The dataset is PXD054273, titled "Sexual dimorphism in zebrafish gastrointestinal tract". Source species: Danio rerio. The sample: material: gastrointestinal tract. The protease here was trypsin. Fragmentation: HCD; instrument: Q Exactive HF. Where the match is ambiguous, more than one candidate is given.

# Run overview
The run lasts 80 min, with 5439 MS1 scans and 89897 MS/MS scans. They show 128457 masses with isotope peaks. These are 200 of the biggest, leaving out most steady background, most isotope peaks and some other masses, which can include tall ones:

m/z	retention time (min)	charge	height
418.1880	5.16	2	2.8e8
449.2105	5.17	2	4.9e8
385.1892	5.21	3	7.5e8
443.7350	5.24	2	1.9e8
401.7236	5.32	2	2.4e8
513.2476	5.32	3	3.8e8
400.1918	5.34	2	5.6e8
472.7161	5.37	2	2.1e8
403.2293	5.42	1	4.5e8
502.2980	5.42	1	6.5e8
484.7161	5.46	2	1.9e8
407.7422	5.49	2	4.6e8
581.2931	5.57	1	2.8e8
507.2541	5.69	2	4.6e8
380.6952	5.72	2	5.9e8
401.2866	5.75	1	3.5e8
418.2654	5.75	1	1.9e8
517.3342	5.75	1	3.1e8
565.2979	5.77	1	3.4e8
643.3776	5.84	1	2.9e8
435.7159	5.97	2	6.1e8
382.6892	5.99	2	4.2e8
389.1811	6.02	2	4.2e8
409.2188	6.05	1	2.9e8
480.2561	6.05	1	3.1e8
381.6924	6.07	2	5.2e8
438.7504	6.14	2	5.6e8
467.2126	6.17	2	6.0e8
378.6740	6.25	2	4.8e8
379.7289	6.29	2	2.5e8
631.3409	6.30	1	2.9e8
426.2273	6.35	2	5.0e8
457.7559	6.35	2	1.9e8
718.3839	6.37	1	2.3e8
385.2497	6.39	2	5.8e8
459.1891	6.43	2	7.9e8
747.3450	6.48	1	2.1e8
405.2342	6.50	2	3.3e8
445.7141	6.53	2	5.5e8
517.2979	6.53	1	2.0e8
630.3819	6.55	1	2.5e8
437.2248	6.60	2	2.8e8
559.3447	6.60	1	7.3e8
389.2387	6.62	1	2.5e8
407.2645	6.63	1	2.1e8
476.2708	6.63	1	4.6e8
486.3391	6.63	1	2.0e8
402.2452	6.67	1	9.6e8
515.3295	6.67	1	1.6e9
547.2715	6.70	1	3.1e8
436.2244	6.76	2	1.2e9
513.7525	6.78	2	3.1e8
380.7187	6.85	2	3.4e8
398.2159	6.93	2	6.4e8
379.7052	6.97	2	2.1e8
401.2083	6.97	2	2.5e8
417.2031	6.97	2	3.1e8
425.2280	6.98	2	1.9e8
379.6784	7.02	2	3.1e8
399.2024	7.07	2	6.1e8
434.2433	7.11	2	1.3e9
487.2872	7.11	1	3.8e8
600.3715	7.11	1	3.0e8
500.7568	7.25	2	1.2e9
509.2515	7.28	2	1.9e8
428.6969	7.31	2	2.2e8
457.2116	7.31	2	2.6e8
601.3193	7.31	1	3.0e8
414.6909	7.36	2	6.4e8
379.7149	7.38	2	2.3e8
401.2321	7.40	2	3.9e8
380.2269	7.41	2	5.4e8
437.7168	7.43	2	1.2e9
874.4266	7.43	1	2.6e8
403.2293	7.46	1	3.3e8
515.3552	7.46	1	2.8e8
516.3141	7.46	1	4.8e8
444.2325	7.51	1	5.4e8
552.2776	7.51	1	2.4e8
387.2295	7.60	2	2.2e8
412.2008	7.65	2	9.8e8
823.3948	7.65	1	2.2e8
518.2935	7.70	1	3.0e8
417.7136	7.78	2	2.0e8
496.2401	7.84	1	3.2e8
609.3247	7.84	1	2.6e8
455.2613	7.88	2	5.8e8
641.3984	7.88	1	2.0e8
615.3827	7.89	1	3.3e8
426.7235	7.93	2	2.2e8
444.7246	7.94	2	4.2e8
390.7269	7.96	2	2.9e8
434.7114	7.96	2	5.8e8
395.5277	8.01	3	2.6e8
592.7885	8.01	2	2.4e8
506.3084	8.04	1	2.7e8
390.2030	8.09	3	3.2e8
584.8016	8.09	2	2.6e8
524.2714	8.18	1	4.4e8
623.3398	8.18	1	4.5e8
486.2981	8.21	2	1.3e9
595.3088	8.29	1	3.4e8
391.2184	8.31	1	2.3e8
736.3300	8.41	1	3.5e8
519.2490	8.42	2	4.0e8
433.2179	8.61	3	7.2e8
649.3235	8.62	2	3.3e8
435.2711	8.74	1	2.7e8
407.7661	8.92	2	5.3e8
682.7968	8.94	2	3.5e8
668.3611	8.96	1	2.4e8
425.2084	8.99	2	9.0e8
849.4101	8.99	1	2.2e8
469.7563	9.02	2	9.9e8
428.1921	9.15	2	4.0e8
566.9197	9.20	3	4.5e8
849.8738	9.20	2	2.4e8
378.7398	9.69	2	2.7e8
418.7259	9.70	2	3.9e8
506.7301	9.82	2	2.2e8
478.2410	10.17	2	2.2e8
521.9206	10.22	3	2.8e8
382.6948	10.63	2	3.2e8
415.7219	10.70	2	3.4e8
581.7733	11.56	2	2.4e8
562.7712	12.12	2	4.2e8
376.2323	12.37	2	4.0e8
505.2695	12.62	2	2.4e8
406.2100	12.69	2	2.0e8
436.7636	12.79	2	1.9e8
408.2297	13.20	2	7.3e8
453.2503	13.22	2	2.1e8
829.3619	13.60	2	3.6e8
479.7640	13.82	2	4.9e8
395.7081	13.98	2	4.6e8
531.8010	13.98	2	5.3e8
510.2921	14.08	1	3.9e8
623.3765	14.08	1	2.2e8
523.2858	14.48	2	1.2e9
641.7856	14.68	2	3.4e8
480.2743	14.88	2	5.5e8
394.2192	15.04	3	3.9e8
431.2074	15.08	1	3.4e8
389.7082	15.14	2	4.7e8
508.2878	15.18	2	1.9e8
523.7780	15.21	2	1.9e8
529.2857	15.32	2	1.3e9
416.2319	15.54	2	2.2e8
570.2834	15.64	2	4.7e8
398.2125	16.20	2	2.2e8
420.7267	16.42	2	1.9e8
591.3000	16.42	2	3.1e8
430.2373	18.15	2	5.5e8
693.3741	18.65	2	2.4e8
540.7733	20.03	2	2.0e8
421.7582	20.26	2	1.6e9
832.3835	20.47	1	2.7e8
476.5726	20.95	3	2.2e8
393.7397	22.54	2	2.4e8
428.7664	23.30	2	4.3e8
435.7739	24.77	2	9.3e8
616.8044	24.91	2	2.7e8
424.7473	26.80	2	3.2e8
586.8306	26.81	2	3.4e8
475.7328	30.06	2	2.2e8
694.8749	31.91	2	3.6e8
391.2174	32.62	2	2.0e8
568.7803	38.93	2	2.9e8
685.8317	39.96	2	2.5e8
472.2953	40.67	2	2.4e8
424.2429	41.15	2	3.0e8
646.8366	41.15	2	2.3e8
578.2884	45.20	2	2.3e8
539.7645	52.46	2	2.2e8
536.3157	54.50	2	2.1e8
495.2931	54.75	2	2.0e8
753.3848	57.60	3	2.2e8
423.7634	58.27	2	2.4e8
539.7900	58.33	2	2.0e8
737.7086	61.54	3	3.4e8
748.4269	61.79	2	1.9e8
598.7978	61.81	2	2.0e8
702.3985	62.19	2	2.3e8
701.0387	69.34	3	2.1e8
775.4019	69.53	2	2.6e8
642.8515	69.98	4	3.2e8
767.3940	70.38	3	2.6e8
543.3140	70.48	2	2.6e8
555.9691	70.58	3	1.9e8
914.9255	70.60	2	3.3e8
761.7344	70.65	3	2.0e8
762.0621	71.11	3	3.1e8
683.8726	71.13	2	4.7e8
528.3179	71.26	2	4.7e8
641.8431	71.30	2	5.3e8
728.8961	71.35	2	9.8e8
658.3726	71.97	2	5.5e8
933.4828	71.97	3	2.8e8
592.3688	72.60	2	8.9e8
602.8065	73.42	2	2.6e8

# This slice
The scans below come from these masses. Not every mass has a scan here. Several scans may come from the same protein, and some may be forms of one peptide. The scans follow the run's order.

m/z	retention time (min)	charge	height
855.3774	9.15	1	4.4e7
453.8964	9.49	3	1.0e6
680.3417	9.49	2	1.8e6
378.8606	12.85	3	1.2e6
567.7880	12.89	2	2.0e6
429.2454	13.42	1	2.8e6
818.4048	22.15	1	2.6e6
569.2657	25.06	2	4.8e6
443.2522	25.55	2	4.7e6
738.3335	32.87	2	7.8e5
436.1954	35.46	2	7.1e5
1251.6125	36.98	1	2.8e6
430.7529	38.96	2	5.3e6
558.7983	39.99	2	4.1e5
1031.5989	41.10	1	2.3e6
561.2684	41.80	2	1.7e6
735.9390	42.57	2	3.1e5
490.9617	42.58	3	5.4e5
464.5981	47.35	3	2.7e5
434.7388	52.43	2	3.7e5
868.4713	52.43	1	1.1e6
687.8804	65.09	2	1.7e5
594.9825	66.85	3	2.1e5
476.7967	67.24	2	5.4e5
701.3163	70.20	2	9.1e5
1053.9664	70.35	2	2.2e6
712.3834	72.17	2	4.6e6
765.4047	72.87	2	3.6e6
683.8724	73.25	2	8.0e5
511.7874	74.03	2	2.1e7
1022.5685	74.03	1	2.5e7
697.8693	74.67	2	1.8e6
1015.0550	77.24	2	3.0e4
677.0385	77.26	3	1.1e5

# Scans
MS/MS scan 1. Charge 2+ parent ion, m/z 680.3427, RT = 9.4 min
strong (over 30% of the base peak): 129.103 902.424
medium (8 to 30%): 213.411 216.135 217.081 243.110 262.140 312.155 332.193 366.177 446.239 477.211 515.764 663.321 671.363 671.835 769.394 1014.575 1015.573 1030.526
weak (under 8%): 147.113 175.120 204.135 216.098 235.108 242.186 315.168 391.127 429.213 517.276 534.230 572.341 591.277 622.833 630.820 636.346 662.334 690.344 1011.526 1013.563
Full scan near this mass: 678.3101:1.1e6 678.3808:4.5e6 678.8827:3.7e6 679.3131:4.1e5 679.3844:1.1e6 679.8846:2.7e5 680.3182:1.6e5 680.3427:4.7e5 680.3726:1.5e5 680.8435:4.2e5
Peptide: DTIKPDVNQSKD
Probability: 0.99
Source protein: Peroxiredoxin-1 isoform X1 (prdx1, A0AC58GT66)
Matched peaks: 217.08 = b2, 262.14 = y2, 312.16 = b3-H2O, 429.21 = internal VNQS, 515.76 = y9++, 591.28 = y5, 622.83 = y11++, 671.84 = precursor-NH3++, 690.34 = y6, 769.39 = b7, 902.42 = y8, 1011.53 = b9, 1030.53 = y9

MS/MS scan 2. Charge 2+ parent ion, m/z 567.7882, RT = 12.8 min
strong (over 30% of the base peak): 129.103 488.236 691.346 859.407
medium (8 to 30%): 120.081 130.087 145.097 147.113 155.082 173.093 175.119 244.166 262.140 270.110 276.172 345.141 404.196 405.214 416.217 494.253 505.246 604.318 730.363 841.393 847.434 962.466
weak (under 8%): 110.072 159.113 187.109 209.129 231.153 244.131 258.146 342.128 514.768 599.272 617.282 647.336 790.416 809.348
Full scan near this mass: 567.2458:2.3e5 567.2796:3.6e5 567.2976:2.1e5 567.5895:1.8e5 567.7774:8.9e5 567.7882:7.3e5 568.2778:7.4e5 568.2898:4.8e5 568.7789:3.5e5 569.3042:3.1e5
Peptide: FKELEPEDK
Probability: 0.99
Source protein: Solute carrier family 15 member 1b isoform X1 (slc15a1b, A0AC58JSS5)
Matched peaks: 120.08 = immonium F, 129.10 = y1-H2O, 130.09 = y1-NH3, 147.11 = y1, 244.13 = y2-H2O, 262.14 = y2, 276.17 = b2, 342.13 = internal PED, 405.21 = b3, 488.24 = y4, 494.25 = y8++, 599.27 = y5-H2O, 617.28 = y5, 647.34 = b5, 730.36 = y6, 841.39 = y7-H2O, 859.41 = y7

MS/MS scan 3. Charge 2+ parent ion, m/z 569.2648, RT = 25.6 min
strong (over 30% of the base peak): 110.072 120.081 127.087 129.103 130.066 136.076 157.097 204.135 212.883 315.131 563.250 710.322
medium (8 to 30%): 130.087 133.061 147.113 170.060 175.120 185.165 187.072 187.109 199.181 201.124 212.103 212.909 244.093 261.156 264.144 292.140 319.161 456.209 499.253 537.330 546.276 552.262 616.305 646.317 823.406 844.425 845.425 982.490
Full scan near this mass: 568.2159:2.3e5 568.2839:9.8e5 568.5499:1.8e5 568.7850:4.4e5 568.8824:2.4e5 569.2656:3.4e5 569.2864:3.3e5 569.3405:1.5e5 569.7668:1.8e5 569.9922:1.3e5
Peptide: ADQLFPM[Oxidation]DGK
Probability: 0.99
Source protein: BPTI/Kunitz domain-containing protein precursor (si:dkeyp-73b11.8, A0AB13A905)
Matched peaks: 120.08 = immonium F, 129.10 = y1-H2O, 130.09 = y1-NH3, 147.11 = y1, 187.07 = b2, 187.11 = y2-NH3, 204.14 = y2, 315.13 = b3, 319.16 = y3, 499.25 = y5-CH4SO, 563.25 = y5, 646.32 = y6-CH4SO, 710.32 = y6, 823.41 = y7

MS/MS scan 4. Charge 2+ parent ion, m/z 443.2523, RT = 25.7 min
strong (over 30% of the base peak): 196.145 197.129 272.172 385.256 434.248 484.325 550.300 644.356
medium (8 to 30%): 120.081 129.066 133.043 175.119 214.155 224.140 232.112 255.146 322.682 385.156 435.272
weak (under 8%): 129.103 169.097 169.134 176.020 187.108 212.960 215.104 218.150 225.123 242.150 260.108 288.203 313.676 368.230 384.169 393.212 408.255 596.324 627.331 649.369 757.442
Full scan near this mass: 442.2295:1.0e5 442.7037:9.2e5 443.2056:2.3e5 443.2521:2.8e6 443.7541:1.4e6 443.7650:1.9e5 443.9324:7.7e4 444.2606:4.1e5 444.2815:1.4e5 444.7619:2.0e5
Peptide: QIC[Carbamidomethyl]VLPR
Probability: 0.99
Source protein: BPTI/Kunitz domain-containing protein precursor (si:dkeyp-73b11.8, A0AB13A905)
Matched peaks: 133.04 = immonium C(cam), 175.12 = y1, 214.16 = a2, 224.14 = b2-H2O, 225.12 = b2-NH3, 232.11 = internal C[Carbamidomethyl]V-CO, 242.15 = b2, 255.15 = y2-NH3, 260.11 = internal C[Carbamidomethyl]V, 272.17 = y2, 322.68 = y5++, 368.23 = y3-NH3, 384.17 = b3-H2O, 385.16 = b3-NH3, 385.26 = y3, 434.25 = precursor-H2O++, 484.33 = y4, 596.32 = b5-H2O, 627.33 = y5-NH3, 644.36 = y5, 757.44 = y6

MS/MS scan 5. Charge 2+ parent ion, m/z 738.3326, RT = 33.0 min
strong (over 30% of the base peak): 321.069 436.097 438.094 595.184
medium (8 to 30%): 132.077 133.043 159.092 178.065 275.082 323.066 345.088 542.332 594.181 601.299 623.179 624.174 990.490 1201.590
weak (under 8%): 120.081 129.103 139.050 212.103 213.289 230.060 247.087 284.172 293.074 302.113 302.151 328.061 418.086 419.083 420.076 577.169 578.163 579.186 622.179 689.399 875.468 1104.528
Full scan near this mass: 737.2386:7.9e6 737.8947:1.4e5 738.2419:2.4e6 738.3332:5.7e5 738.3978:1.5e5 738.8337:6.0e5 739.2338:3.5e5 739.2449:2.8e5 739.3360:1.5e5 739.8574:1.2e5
Peptide: NC[Carbamidomethyl]PNN[Deamidated]GEFPNALK
Probability: 0.98
Source protein: Arachidonate 5-lipoxygenase b, tandem duplicate 2 (alox5b.2, X1WD38)
Matched peaks: 120.08 = immonium F, 129.10 = y1-H2O, 133.04 = immonium C(cam), 247.09 = a2, 275.08 = b2, 542.33 = y5, 601.30 = y11++, 689.40 = y6, 875.47 = y8, 990.49 = y9, 1104.53 = y10, 1201.59 = y11

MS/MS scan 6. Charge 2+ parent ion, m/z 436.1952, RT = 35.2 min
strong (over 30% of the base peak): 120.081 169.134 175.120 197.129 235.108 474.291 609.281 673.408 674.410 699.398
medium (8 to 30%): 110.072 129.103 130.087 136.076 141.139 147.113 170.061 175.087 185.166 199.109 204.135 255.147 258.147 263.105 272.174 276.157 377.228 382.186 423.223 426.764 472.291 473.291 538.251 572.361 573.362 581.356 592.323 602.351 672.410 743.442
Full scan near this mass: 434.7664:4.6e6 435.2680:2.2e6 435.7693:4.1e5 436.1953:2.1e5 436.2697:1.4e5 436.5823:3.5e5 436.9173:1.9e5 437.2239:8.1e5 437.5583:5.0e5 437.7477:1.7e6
Peptide: DFADFEK
Probability: 0.99
Source protein: Arachidonate 5-lipoxygenase b, tandem duplicate 2 (alox5b.2, X1WD38)
Matched peaks: 120.08 = immonium F, 129.10 = y1-H2O, 130.09 = y1-NH3, 147.11 = y1, 235.11 = a2, 258.15 = y2-H2O, 263.11 = b2, 276.16 = y2, 423.22 = y3, 538.25 = y4, 609.28 = y5

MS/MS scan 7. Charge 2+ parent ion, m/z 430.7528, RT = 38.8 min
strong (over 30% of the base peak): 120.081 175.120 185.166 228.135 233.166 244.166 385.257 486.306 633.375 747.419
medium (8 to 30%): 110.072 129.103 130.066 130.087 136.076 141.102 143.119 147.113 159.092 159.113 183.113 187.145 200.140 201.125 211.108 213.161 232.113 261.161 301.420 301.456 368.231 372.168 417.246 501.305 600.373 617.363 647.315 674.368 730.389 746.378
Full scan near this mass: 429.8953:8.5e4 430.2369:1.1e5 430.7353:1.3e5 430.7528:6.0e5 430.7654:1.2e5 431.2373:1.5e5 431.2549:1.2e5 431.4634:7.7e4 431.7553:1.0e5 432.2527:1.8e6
Peptide: INFTPLR
Probability: 0.98
Source protein: Solute carrier family 15 member 1b isoform X1 (slc15a1b, A0AC58JSS5)
Matched peaks: 120.08 = immonium F, 175.12 = y1, 200.14 = a2, 211.11 = b2-NH3, 228.14 = b2, 368.23 = y3-NH3, 385.26 = y3, 486.31 = y4, 633.38 = y5, 730.39 = y6-NH3, 747.42 = y6

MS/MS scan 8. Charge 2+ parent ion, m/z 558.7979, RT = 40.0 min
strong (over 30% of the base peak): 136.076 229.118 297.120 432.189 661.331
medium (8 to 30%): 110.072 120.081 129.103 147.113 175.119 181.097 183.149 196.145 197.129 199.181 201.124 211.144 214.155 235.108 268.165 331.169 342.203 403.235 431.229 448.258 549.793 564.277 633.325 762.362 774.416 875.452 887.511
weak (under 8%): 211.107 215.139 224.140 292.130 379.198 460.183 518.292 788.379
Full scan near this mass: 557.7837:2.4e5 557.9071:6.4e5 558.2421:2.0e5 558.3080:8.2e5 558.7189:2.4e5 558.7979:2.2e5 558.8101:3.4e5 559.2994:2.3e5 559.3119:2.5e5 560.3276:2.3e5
Peptide: QLLEDELTR
Probability: 0.90
Source protein: Niban apoptosis regulator 1b (niban1b, E7FC82)
Matched peaks: 175.12 = y1, 214.16 = a2, 224.14 = b2-H2O, 518.29 = y4, 549.79 = precursor-H2O++, 633.33 = y5, 762.36 = y6, 875.45 = y7

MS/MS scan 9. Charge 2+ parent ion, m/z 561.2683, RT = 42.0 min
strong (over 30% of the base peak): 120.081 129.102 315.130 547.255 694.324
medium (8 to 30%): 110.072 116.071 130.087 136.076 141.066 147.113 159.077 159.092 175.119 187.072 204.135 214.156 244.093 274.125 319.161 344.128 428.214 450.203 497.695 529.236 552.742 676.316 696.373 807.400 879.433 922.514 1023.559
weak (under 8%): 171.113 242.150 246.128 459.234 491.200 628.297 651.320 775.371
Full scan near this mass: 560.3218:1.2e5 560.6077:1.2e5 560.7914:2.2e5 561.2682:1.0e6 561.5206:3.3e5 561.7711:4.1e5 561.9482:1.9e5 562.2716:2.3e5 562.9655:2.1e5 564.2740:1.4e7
Against scan 3, the neutral mass is about 15.99 Da lighter. The peaks in common include scan 3's b2, b3, y1, y2 and y3. Moved by the same mass: scan 3's y5 to 547.26, y6 to 694.32.
Peptide: ADQLFPMDGK
Probability: 0.99
Source protein: BPTI/Kunitz domain-containing protein precursor (si:dkeyp-73b11.8, A0AB13A905)
Matched peaks: 120.08 = immonium F, 129.10 = y1-H2O, 130.09 = y1-NH3, 147.11 = y1, 159.08 = a2, 187.07 = b2, 204.14 = y2, 214.16 = internal QL-CO, 242.15 = internal QL, 244.09 = internal DQ, 315.13 = b3, 319.16 = y3, 344.13 = internal PMD, 428.21 = b4, 450.20 = y4, 459.23 = y8-H2O++, 491.20 = internal FPMD, 547.26 = y5, 676.32 = y6-H2O, 694.32 = y6

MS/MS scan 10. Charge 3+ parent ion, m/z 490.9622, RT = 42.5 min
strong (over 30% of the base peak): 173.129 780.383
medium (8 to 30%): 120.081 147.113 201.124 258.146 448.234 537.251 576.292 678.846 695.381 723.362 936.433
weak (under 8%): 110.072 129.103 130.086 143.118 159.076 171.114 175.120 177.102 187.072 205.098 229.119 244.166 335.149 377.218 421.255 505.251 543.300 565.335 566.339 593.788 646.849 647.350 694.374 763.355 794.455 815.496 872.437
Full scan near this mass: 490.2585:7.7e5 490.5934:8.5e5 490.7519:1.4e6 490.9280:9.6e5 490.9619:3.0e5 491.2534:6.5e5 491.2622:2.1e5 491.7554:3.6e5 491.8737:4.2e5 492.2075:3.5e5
Peptide: KPAM[Oxidation]VLNTLQVIK
Probability: 0.90
Source protein: Cytochrome P450 2AA12 (cyp2aa12, A0A0R4IQ46)
Matched peaks: 129.10 = y1-H2O, 130.09 = y1-NH3, 147.11 = y1, 244.17 = y4++, 543.30 = b5, 815.50 = y7

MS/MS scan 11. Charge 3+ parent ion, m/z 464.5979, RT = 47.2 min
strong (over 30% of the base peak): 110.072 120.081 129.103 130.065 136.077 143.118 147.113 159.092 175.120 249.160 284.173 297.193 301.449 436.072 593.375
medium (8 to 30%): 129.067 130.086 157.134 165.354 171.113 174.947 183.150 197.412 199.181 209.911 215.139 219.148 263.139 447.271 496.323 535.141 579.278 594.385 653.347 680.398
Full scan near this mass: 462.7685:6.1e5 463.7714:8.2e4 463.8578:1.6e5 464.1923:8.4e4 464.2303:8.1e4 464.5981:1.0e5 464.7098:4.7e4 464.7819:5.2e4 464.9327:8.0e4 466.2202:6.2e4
Peptide: QQAVSWVPLVHK
Probability: 0.90
Source protein: Secreted frizzled-related protein 1 (sfrp1b, A3KNP6)
Matched peaks: 110.07 = immonium H, 129.10 = y1-H2O, 130.09 = y1-NH3, 147.11 = y1, 159.09 = immonium W, 284.17 = y2, 297.19 = y5++, 447.27 = internal PLVH, 496.32 = y4, 593.38 = y5

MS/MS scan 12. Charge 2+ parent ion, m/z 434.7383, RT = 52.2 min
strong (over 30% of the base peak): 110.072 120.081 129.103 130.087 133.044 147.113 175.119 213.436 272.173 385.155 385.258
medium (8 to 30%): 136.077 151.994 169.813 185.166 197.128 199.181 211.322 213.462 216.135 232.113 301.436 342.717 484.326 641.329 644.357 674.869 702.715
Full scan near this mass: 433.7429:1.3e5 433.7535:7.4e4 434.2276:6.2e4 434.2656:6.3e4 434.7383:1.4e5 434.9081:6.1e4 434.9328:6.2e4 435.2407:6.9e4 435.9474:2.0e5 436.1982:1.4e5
Relative to scan 4, this peptide measures about 17.03 Da lighter. Recurring here: that scan's y1, y2, y3, y4 and y5.
Peptide: [Gln->pyro-Glu]-QIC[Carbamidomethyl]VLPR
Probability: 0.99
Source protein: BPTI/Kunitz domain-containing protein precursor (si:dkeyp-73b11.8, A0AB13A905)
Matched peaks: 133.04 = immonium C(cam), 175.12 = y1, 197.13 = a2, 272.17 = y2, 385.16 = b3, 385.26 = y3, 484.33 = y4, 644.36 = y5

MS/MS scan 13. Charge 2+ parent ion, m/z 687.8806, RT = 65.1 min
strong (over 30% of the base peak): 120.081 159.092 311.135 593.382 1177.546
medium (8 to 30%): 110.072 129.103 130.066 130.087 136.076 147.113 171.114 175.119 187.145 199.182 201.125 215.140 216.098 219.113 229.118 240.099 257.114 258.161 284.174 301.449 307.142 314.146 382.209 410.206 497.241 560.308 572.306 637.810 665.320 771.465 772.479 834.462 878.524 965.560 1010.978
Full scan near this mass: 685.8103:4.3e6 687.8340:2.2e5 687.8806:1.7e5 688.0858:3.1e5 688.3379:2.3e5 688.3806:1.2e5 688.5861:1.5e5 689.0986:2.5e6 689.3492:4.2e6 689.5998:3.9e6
Compared with scan 11, the neutral mass is about 17.03 Da lighter. The peaks in common include scan 11's y1, y2 and y5.
Peptide: [Gln->pyro-Glu]-QQAVSWVPLVHK
Probability: 0.99
Source protein: Secreted frizzled-related protein 1 (sfrp1b, A3KNP6)
Matched peaks: 110.07 = immonium H, 129.10 = y1-H2O, 130.09 = y1-NH3, 147.11 = y1, 159.09 = immonium W, 171.11 = internal AV, 240.10 = b2, 284.17 = y2, 311.14 = b3, 382.21 = a4, 410.21 = b4, 497.24 = b5, 593.38 = y5, 878.52 = y7, 965.56 = y8

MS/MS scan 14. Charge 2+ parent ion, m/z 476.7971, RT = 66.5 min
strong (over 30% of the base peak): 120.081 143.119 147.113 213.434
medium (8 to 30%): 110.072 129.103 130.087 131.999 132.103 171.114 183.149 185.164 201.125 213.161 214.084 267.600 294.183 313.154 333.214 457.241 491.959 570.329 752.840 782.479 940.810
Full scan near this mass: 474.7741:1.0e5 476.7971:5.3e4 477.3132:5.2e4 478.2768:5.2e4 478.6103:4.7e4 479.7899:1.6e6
Peptide: AVLVLYFK
Probability: 0.99
Source protein: Solute carrier family 15 member 1b isoform X1 (slc15a1b, A0AC58JSS5)
Matched peaks: 120.08 = immonium F, 129.10 = y1-H2O, 130.09 = y1-NH3, 143.12 = a2, 147.11 = y1, 171.11 = b2, 185.16 = internal VL-CO, 213.16 = internal VL, 294.18 = y2, 457.24 = y3, 570.33 = y4, 782.48 = y6

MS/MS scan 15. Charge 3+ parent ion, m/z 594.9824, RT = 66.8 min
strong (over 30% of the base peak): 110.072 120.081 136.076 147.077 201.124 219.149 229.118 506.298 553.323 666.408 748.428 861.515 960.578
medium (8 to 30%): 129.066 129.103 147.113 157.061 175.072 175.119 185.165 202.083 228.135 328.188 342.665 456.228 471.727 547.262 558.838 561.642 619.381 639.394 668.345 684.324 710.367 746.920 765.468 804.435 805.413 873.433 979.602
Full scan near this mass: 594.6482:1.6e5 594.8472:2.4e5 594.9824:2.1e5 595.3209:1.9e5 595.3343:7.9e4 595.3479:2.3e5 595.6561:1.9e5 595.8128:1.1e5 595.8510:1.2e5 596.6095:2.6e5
Peptide: SSDYNVHQLVTHLLR selected as M+1
Probability: 0.90
Source protein: Arachidonate 5-lipoxygenase b, tandem duplicate 2 (alox5b.2, X1WD38)
Matched peaks: 110.07 = immonium H, 136.08 = immonium Y, 147.08 = a2, 157.06 = b2-H2O, 175.07 = b2, 175.12 = y1, 558.84 = y9++, 639.39 = y5, 746.92 = y12++, 804.44 = y13++, 979.60 = y8

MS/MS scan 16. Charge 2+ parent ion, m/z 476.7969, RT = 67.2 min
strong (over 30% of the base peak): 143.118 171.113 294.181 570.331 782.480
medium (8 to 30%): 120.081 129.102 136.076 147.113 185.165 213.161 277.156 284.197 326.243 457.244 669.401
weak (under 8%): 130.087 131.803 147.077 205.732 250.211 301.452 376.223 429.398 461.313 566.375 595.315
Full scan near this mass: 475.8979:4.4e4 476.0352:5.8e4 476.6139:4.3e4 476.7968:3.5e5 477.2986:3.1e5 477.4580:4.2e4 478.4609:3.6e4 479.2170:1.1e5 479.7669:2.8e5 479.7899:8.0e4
The same precursor as scan 14. Shared peaks include scan 14's b2, y1, y2, y3, y4 and y6.
Peptide: AVLVLYFK
Probability: 0.99
Source protein: Solute carrier family 15 member 1b isoform X1 (slc15a1b, A0AC58JSS5)
Matched peaks: 120.08 = immonium F, 129.10 = y1-H2O, 130.09 = y1-NH3, 136.08 = immonium Y, 143.12 = a2, 147.11 = y1, 171.11 = b2, 185.17 = internal VL-CO, 213.16 = internal VL, 277.16 = y2-NH3, 284.20 = b3, 294.18 = y2, 326.24 = internal LVL, 376.22 = internal VLY, 457.24 = y3, 570.33 = y4, 669.40 = y5, 782.48 = y6

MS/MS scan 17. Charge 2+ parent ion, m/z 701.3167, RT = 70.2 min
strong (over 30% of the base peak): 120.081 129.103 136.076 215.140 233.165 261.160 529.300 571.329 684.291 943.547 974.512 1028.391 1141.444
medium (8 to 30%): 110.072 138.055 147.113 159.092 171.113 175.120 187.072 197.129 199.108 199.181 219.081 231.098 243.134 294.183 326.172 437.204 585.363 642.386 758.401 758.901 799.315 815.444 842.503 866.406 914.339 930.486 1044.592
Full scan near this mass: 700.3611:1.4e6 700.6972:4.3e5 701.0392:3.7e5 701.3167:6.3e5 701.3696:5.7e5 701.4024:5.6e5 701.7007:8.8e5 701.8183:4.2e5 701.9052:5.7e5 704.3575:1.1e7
Peptide: FLINDDWYC[Carbamidomethyl]R
Probability: 0.99
Source protein: Arachidonate 5-lipoxygenase b, tandem duplicate 2 (alox5b.2, X1WD38)
Matched peaks: 120.08 = immonium F, 136.08 = immonium Y, 159.09 = immonium W, 175.12 = y1, 233.17 = a2, 261.16 = b2, 684.29 = y4, 799.32 = y5, 914.34 = y6, 1028.39 = y7

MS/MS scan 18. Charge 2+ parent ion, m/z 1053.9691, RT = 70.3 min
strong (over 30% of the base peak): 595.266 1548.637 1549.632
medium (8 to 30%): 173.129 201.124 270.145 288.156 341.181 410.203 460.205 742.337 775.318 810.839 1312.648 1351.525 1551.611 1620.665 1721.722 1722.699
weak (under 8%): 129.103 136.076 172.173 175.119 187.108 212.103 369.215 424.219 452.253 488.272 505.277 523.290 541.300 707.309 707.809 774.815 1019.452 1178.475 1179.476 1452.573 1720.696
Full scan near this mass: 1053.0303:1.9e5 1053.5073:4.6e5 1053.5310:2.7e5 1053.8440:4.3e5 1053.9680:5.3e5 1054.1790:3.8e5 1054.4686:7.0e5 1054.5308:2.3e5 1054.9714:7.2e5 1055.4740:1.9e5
Peptide: SISVTAPTGDC[Carbamidomethyl]FEFPC[Carbamidomethyl]YR
Probability: 0.99
Source protein: Arachidonate 5-lipoxygenase b, tandem duplicate 2 (alox5b.2, X1WD38)
Matched peaks: 136.08 = immonium Y, 173.13 = a2, 175.12 = y1, 201.12 = b2, 270.15 = b3-H2O, 288.16 = b3, 369.22 = b4-H2O, 488.27 = b5, 541.30 = b6-H2O, 595.27 = y4, 742.34 = y5, 774.82 = y12++, 1178.48 = y8, 1179.48 = y8 M+1, 1548.64 = y12, 1720.70 = y14

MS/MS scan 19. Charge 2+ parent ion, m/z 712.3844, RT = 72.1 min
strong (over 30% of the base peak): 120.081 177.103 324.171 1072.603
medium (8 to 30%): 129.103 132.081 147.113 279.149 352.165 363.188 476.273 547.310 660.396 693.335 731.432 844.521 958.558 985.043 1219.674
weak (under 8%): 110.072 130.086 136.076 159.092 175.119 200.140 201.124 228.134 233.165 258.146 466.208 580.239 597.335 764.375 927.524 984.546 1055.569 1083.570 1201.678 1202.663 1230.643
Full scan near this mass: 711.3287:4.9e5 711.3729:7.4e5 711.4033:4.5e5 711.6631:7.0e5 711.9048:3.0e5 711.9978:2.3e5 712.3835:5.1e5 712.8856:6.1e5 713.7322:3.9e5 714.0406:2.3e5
Peptide: [Carbamidomethyl]-FFNNLALALSEK
Probability: 0.85
Source protein: Hemoglobin subunit alpha (hbaa1, Q90487) (or a close relative)
Matched peaks: 120.08 = immonium F, 129.10 = y1-H2O, 130.09 = y1-NH3, 147.11 = y1, 177.10 = a1, 200.14 = internal NL-CO, 201.12 = internal LS, 228.13 = internal NL, 258.15 = y2-H2O, 324.17 = a2, 352.17 = b2, 363.19 = y3, 466.21 = b3, 476.27 = y4, 547.31 = y5, 660.40 = y6, 693.34 = b5, 731.43 = y7, 764.38 = b6, 844.52 = y8, 958.56 = y9, 1055.57 = y10-NH3, 1072.60 = y10, 1219.67 = y11

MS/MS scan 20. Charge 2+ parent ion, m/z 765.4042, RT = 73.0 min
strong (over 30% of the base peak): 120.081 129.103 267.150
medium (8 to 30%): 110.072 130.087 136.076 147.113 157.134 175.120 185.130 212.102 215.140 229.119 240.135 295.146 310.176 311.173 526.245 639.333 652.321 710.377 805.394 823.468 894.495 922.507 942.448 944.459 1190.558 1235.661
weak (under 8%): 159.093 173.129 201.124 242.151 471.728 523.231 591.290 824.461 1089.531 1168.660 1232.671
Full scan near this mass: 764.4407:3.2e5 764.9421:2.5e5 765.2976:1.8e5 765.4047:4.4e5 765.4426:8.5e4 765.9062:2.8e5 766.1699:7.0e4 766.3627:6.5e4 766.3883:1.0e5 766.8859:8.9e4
Peptide: FFNNLALALSEKY
Probability: 0.99
Source protein: Hemoglobin subunit alpha (hbaa1, Q90487) (or a close relative)
Matched peaks: 120.08 = immonium F, 136.08 = immonium Y, 157.13 = internal LA-CO, 173.13 = internal LS-CO, 185.13 = internal LA, 201.12 = internal LS, 267.15 = a2, 295.15 = b2, 310.18 = y2, 523.23 = b4, 526.25 = y4, 639.33 = y5, 710.38 = y6, 823.47 = y7, 894.50 = y8, 1235.66 = y11

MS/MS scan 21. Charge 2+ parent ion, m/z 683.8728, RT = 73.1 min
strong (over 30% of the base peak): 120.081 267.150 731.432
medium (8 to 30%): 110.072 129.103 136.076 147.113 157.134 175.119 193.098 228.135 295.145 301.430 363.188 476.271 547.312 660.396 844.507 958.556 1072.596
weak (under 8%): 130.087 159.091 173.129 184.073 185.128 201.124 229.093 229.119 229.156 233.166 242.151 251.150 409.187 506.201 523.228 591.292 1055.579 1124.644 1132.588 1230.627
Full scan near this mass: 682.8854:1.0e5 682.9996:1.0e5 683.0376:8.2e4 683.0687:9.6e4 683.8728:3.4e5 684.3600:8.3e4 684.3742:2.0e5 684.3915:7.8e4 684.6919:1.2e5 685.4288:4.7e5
Against scan 19, this peptide measures about 57.02 Da lighter. The peaks in common include that scan's y3, y4, y5, y6, y7, y8, y9 and y10. Shifted by that mass: that scan's b2 to 295.15, b3 to 409.19.
Peptide: FFNNLALALSEK
Probability: 0.99
Source protein: Hemoglobin subunit alpha (hbaa1, Q90487) (or a close relative)
Matched peaks: 120.08 = immonium F, 129.10 = y1-H2O, 130.09 = y1-NH3, 147.11 = y1, 157.13 = internal LA-CO, 173.13 = internal LS-CO, 185.13 = internal LA, 201.12 = internal LS, 228.14 = internal NL, 229.09 = internal NN, 267.15 = a2, 295.15 = b2, 363.19 = y3, 409.19 = b3, 476.27 = y4, 506.20 = b4-NH3, 523.23 = b4, 547.31 = y5, 660.40 = y6, 731.43 = y7, 844.51 = y8, 958.56 = y9, 1055.58 = y10-NH3, 1072.60 = y10

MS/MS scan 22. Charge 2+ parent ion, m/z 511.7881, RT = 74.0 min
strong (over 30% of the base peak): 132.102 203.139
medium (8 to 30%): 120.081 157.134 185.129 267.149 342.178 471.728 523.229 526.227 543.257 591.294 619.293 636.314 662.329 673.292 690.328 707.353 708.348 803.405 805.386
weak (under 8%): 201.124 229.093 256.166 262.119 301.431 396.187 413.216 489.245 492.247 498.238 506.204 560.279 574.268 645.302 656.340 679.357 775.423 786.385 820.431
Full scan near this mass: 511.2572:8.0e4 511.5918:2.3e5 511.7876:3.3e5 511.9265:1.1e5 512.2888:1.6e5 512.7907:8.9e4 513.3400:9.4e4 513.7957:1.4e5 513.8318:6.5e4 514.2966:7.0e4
Relative to scan 21, the neutral mass is about 344.17 Da lighter. Recurring here: that scan's b4. Shifted by that mass: that scan's y4 to 132.10 (y1 here), y5 to 203.14 (y2 here).
Peptide: FFNNLALAL
Probability: 0.99
Source protein: Hemoglobin subunit alpha (hbaa1, Q90487) (or a close relative)
Matched peaks: 120.08 = immonium F, 132.10 = y1, 185.13 = y2-H2O, 203.14 = y2, 229.09 = internal NN, 256.17 = internal ALA, 262.12 = internal FN, 267.15 = a2, 342.18 = internal NNL, 413.22 = internal NNLA, 489.25 = internal FNNL, 506.20 = b4-NH3, 523.23 = b4, 619.29 = b5-NH3, 636.31 = b5, 679.36 = a6, 690.33 = b6-NH3, 707.35 = b6, 803.41 = b7-NH3, 820.43 = b7

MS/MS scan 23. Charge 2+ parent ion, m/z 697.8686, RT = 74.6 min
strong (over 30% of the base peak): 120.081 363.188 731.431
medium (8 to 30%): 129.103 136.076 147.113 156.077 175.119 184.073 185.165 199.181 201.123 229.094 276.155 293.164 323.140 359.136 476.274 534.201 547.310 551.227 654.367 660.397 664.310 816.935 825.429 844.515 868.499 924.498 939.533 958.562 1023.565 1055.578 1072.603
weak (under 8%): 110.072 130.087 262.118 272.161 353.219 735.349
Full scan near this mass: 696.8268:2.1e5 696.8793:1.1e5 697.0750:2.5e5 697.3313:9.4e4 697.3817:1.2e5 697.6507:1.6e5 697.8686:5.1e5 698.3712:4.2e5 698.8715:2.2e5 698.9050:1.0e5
Against scan 21, the neutral mass is about 27.99 Da heavier. The peaks in common include that scan's y3, y4, y5, y6, y7, y8, y9 and y10. Moved by the same mass: scan 21's b2 to 323.14, b4 to 551.23.
Peptide: [Formyl]-FFNNLALALSEK
Probability: 0.80
Source protein: Hemoglobin subunit alpha (hbaa1, Q90487) (or a close relative), if the peptide is right
Matched peaks: 120.08 = immonium F, 129.10 = y1-H2O, 130.09 = y1-NH3, 147.11 = y1, 201.12 = internal LS, 229.09 = internal NN, 262.12 = internal FN, 272.16 = internal ALS, 276.16 = y2, 323.14 = b2, 363.19 = y3, 476.27 = y4, 534.20 = b4-NH3, 547.31 = y5, 551.23 = b4, 660.40 = y6, 664.31 = b5, 731.43 = y7, 735.35 = b6, 844.52 = y8, 958.56 = y9, 1055.58 = y10-NH3, 1072.60 = y10

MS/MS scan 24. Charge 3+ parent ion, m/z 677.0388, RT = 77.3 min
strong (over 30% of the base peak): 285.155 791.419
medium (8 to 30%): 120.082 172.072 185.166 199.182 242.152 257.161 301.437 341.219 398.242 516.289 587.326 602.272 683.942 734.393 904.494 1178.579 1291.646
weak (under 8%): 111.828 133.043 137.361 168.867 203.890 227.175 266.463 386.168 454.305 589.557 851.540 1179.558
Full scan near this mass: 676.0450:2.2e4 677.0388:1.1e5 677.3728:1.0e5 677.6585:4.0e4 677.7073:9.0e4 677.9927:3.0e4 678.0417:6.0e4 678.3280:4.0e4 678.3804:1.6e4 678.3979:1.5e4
Peptide: GNILLQVINC[Carbamidomethyl]IGFALNNR
Probability: 0.99
Source protein: Solute carrier family 15 member 1b isoform X1 (slc15a1b, A0AC58JSS5)
Matched peaks: 120.08 = immonium F, 133.04 = immonium C(cam), 172.07 = b2, 199.18 = internal IL-CO, 227.18 = internal IL, 242.15 = internal LQ, 257.16 = a3, 285.16 = b3, 341.22 = internal NIL, 398.24 = b4, 454.31 = internal NILL, 516.29 = y4, 587.33 = y5, 734.39 = y6, 791.42 = y7, 851.54 = b8, 904.49 = y8, 1178.58 = y10, 1291.65 = y11

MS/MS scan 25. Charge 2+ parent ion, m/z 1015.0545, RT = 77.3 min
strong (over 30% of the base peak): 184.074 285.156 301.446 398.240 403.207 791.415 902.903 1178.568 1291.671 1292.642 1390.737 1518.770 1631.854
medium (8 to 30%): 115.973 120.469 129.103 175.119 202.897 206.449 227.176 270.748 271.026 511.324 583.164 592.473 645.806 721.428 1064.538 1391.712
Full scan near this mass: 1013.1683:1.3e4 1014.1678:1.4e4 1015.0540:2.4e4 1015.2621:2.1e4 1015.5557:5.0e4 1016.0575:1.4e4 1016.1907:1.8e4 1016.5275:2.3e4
The same neutral mass as scan 24, at another charge and at about the same time. The peaks in common include scan 24's b3, b4, y7, y10 and y11.
Peptide: GNILLQVINC[Carbamidomethyl]IGFALNNR
Probability: 0.99
Source protein: Solute carrier family 15 member 1b isoform X1 (slc15a1b, A0AC58JSS5)
Matched peaks: 175.12 = y1, 227.18 = internal IL, 285.16 = b3, 398.24 = b4, 403.21 = y3, 511.32 = b5, 721.43 = b7-NH3, 791.42 = y7, 1064.54 = y9, 1178.57 = y10, 1291.67 = y11, 1390.74 = y12, 1518.77 = y13, 1631.85 = y14

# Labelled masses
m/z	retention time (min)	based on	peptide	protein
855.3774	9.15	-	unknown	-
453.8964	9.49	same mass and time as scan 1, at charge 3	DTIKPDVNQSKD	prdx1
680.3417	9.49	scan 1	DTIKPDVNQSKD	prdx1
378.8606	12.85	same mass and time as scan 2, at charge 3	FKELEPEDK	slc15a1b
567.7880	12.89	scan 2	FKELEPEDK	slc15a1b
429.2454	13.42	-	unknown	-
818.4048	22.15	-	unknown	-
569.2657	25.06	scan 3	ADQLFPM[Oxidation]DGK	si:dkeyp-73b11.8
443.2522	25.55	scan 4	QIC[Carbamidomethyl]VLPR	si:dkeyp-73b11.8
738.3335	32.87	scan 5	NC[Carbamidomethyl]PNN[Deamidated]GEFPNALK	alox5b.2
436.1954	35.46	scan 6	DFADFEK	alox5b.2
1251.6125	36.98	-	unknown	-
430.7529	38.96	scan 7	INFTPLR	slc15a1b
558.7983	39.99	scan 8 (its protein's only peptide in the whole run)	QLLEDELTR	niban1b (rests on one peptide)
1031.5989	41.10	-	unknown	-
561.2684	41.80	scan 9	ADQLFPMDGK	si:dkeyp-73b11.8
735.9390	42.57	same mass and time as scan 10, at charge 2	KPAM[Oxidation]VLNTLQVIK	cyp2aa12
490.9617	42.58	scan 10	KPAM[Oxidation]VLNTLQVIK	cyp2aa12
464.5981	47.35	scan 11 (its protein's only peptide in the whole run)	QQAVSWVPLVHK	sfrp1b (rests on one peptide)
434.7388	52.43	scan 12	[Gln->pyro-Glu]-QIC[Carbamidomethyl]VLPR	si:dkeyp-73b11.8
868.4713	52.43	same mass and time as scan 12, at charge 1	[Gln->pyro-Glu]-QIC[Carbamidomethyl]VLPR	si:dkeyp-73b11.8
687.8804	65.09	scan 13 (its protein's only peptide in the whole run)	[Gln->pyro-Glu]-QQAVSWVPLVHK	sfrp1b (rests on one peptide)
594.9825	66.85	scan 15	SSDYNVHQLVTHLLR selected as M+1	alox5b.2
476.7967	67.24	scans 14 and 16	AVLVLYFK	slc15a1b
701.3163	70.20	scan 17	FLINDDWYC[Carbamidomethyl]R	alox5b.2
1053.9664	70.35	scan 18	SISVTAPTGDC[Carbamidomethyl]FEFPC[Carbamidomethyl]YR	alox5b.2
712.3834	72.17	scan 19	[Carbamidomethyl]-FFNNLALALSEK	hbaa1 (or a close relative)
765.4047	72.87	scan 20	FFNNLALALSEKY	hbaa1 (or a close relative)
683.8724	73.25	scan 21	FFNNLALALSEK	hbaa1 (or a close relative)
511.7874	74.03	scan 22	FFNNLALAL	hbaa1 (or a close relative)
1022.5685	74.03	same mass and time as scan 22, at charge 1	FFNNLALAL	hbaa1 (or a close relative)
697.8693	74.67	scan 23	[Formyl]-FFNNLALALSEK (uncertain)	hbaa1 (or a close relative), if the peptide is right
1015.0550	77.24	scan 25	GNILLQVINC[Carbamidomethyl]IGFALNNR	slc15a1b
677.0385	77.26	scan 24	GNILLQVINC[Carbamidomethyl]IGFALNNR	slc15a1b

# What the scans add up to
- Scans 2, 7, 14, 16, 24 and 25: 4 peptides of Solute carrier family 15 member 1b isoform X1 (slc15a1b, A0AC58JSS5). These scans cover residues 67-74, 262-279, 385-391 and 707-715 of its 743 residues.
- Scans 3, 4, 9 and 12: 2 peptides of BPTI/Kunitz domain-containing protein precursor (si:dkeyp-73b11.8, A0AB13A905). These scans cover residues 81-97 of its 230 residues.
- Scans 5, 6, 15, 17 and 18: 5 peptides of Arachidonate 5-lipoxygenase b, tandem duplicate 2 (alox5b.2, X1WD38). These scans cover residues 75-102, 203-209, 358-372 and 521-533 of its 676 residues.
- Scans 19, 20, 21 and 22: 3 peptides of Hemoglobin subunit alpha (hbaa1, Q90487). These scans cover residues 130-142 of its 143 residues. Scan 23 may belong here too.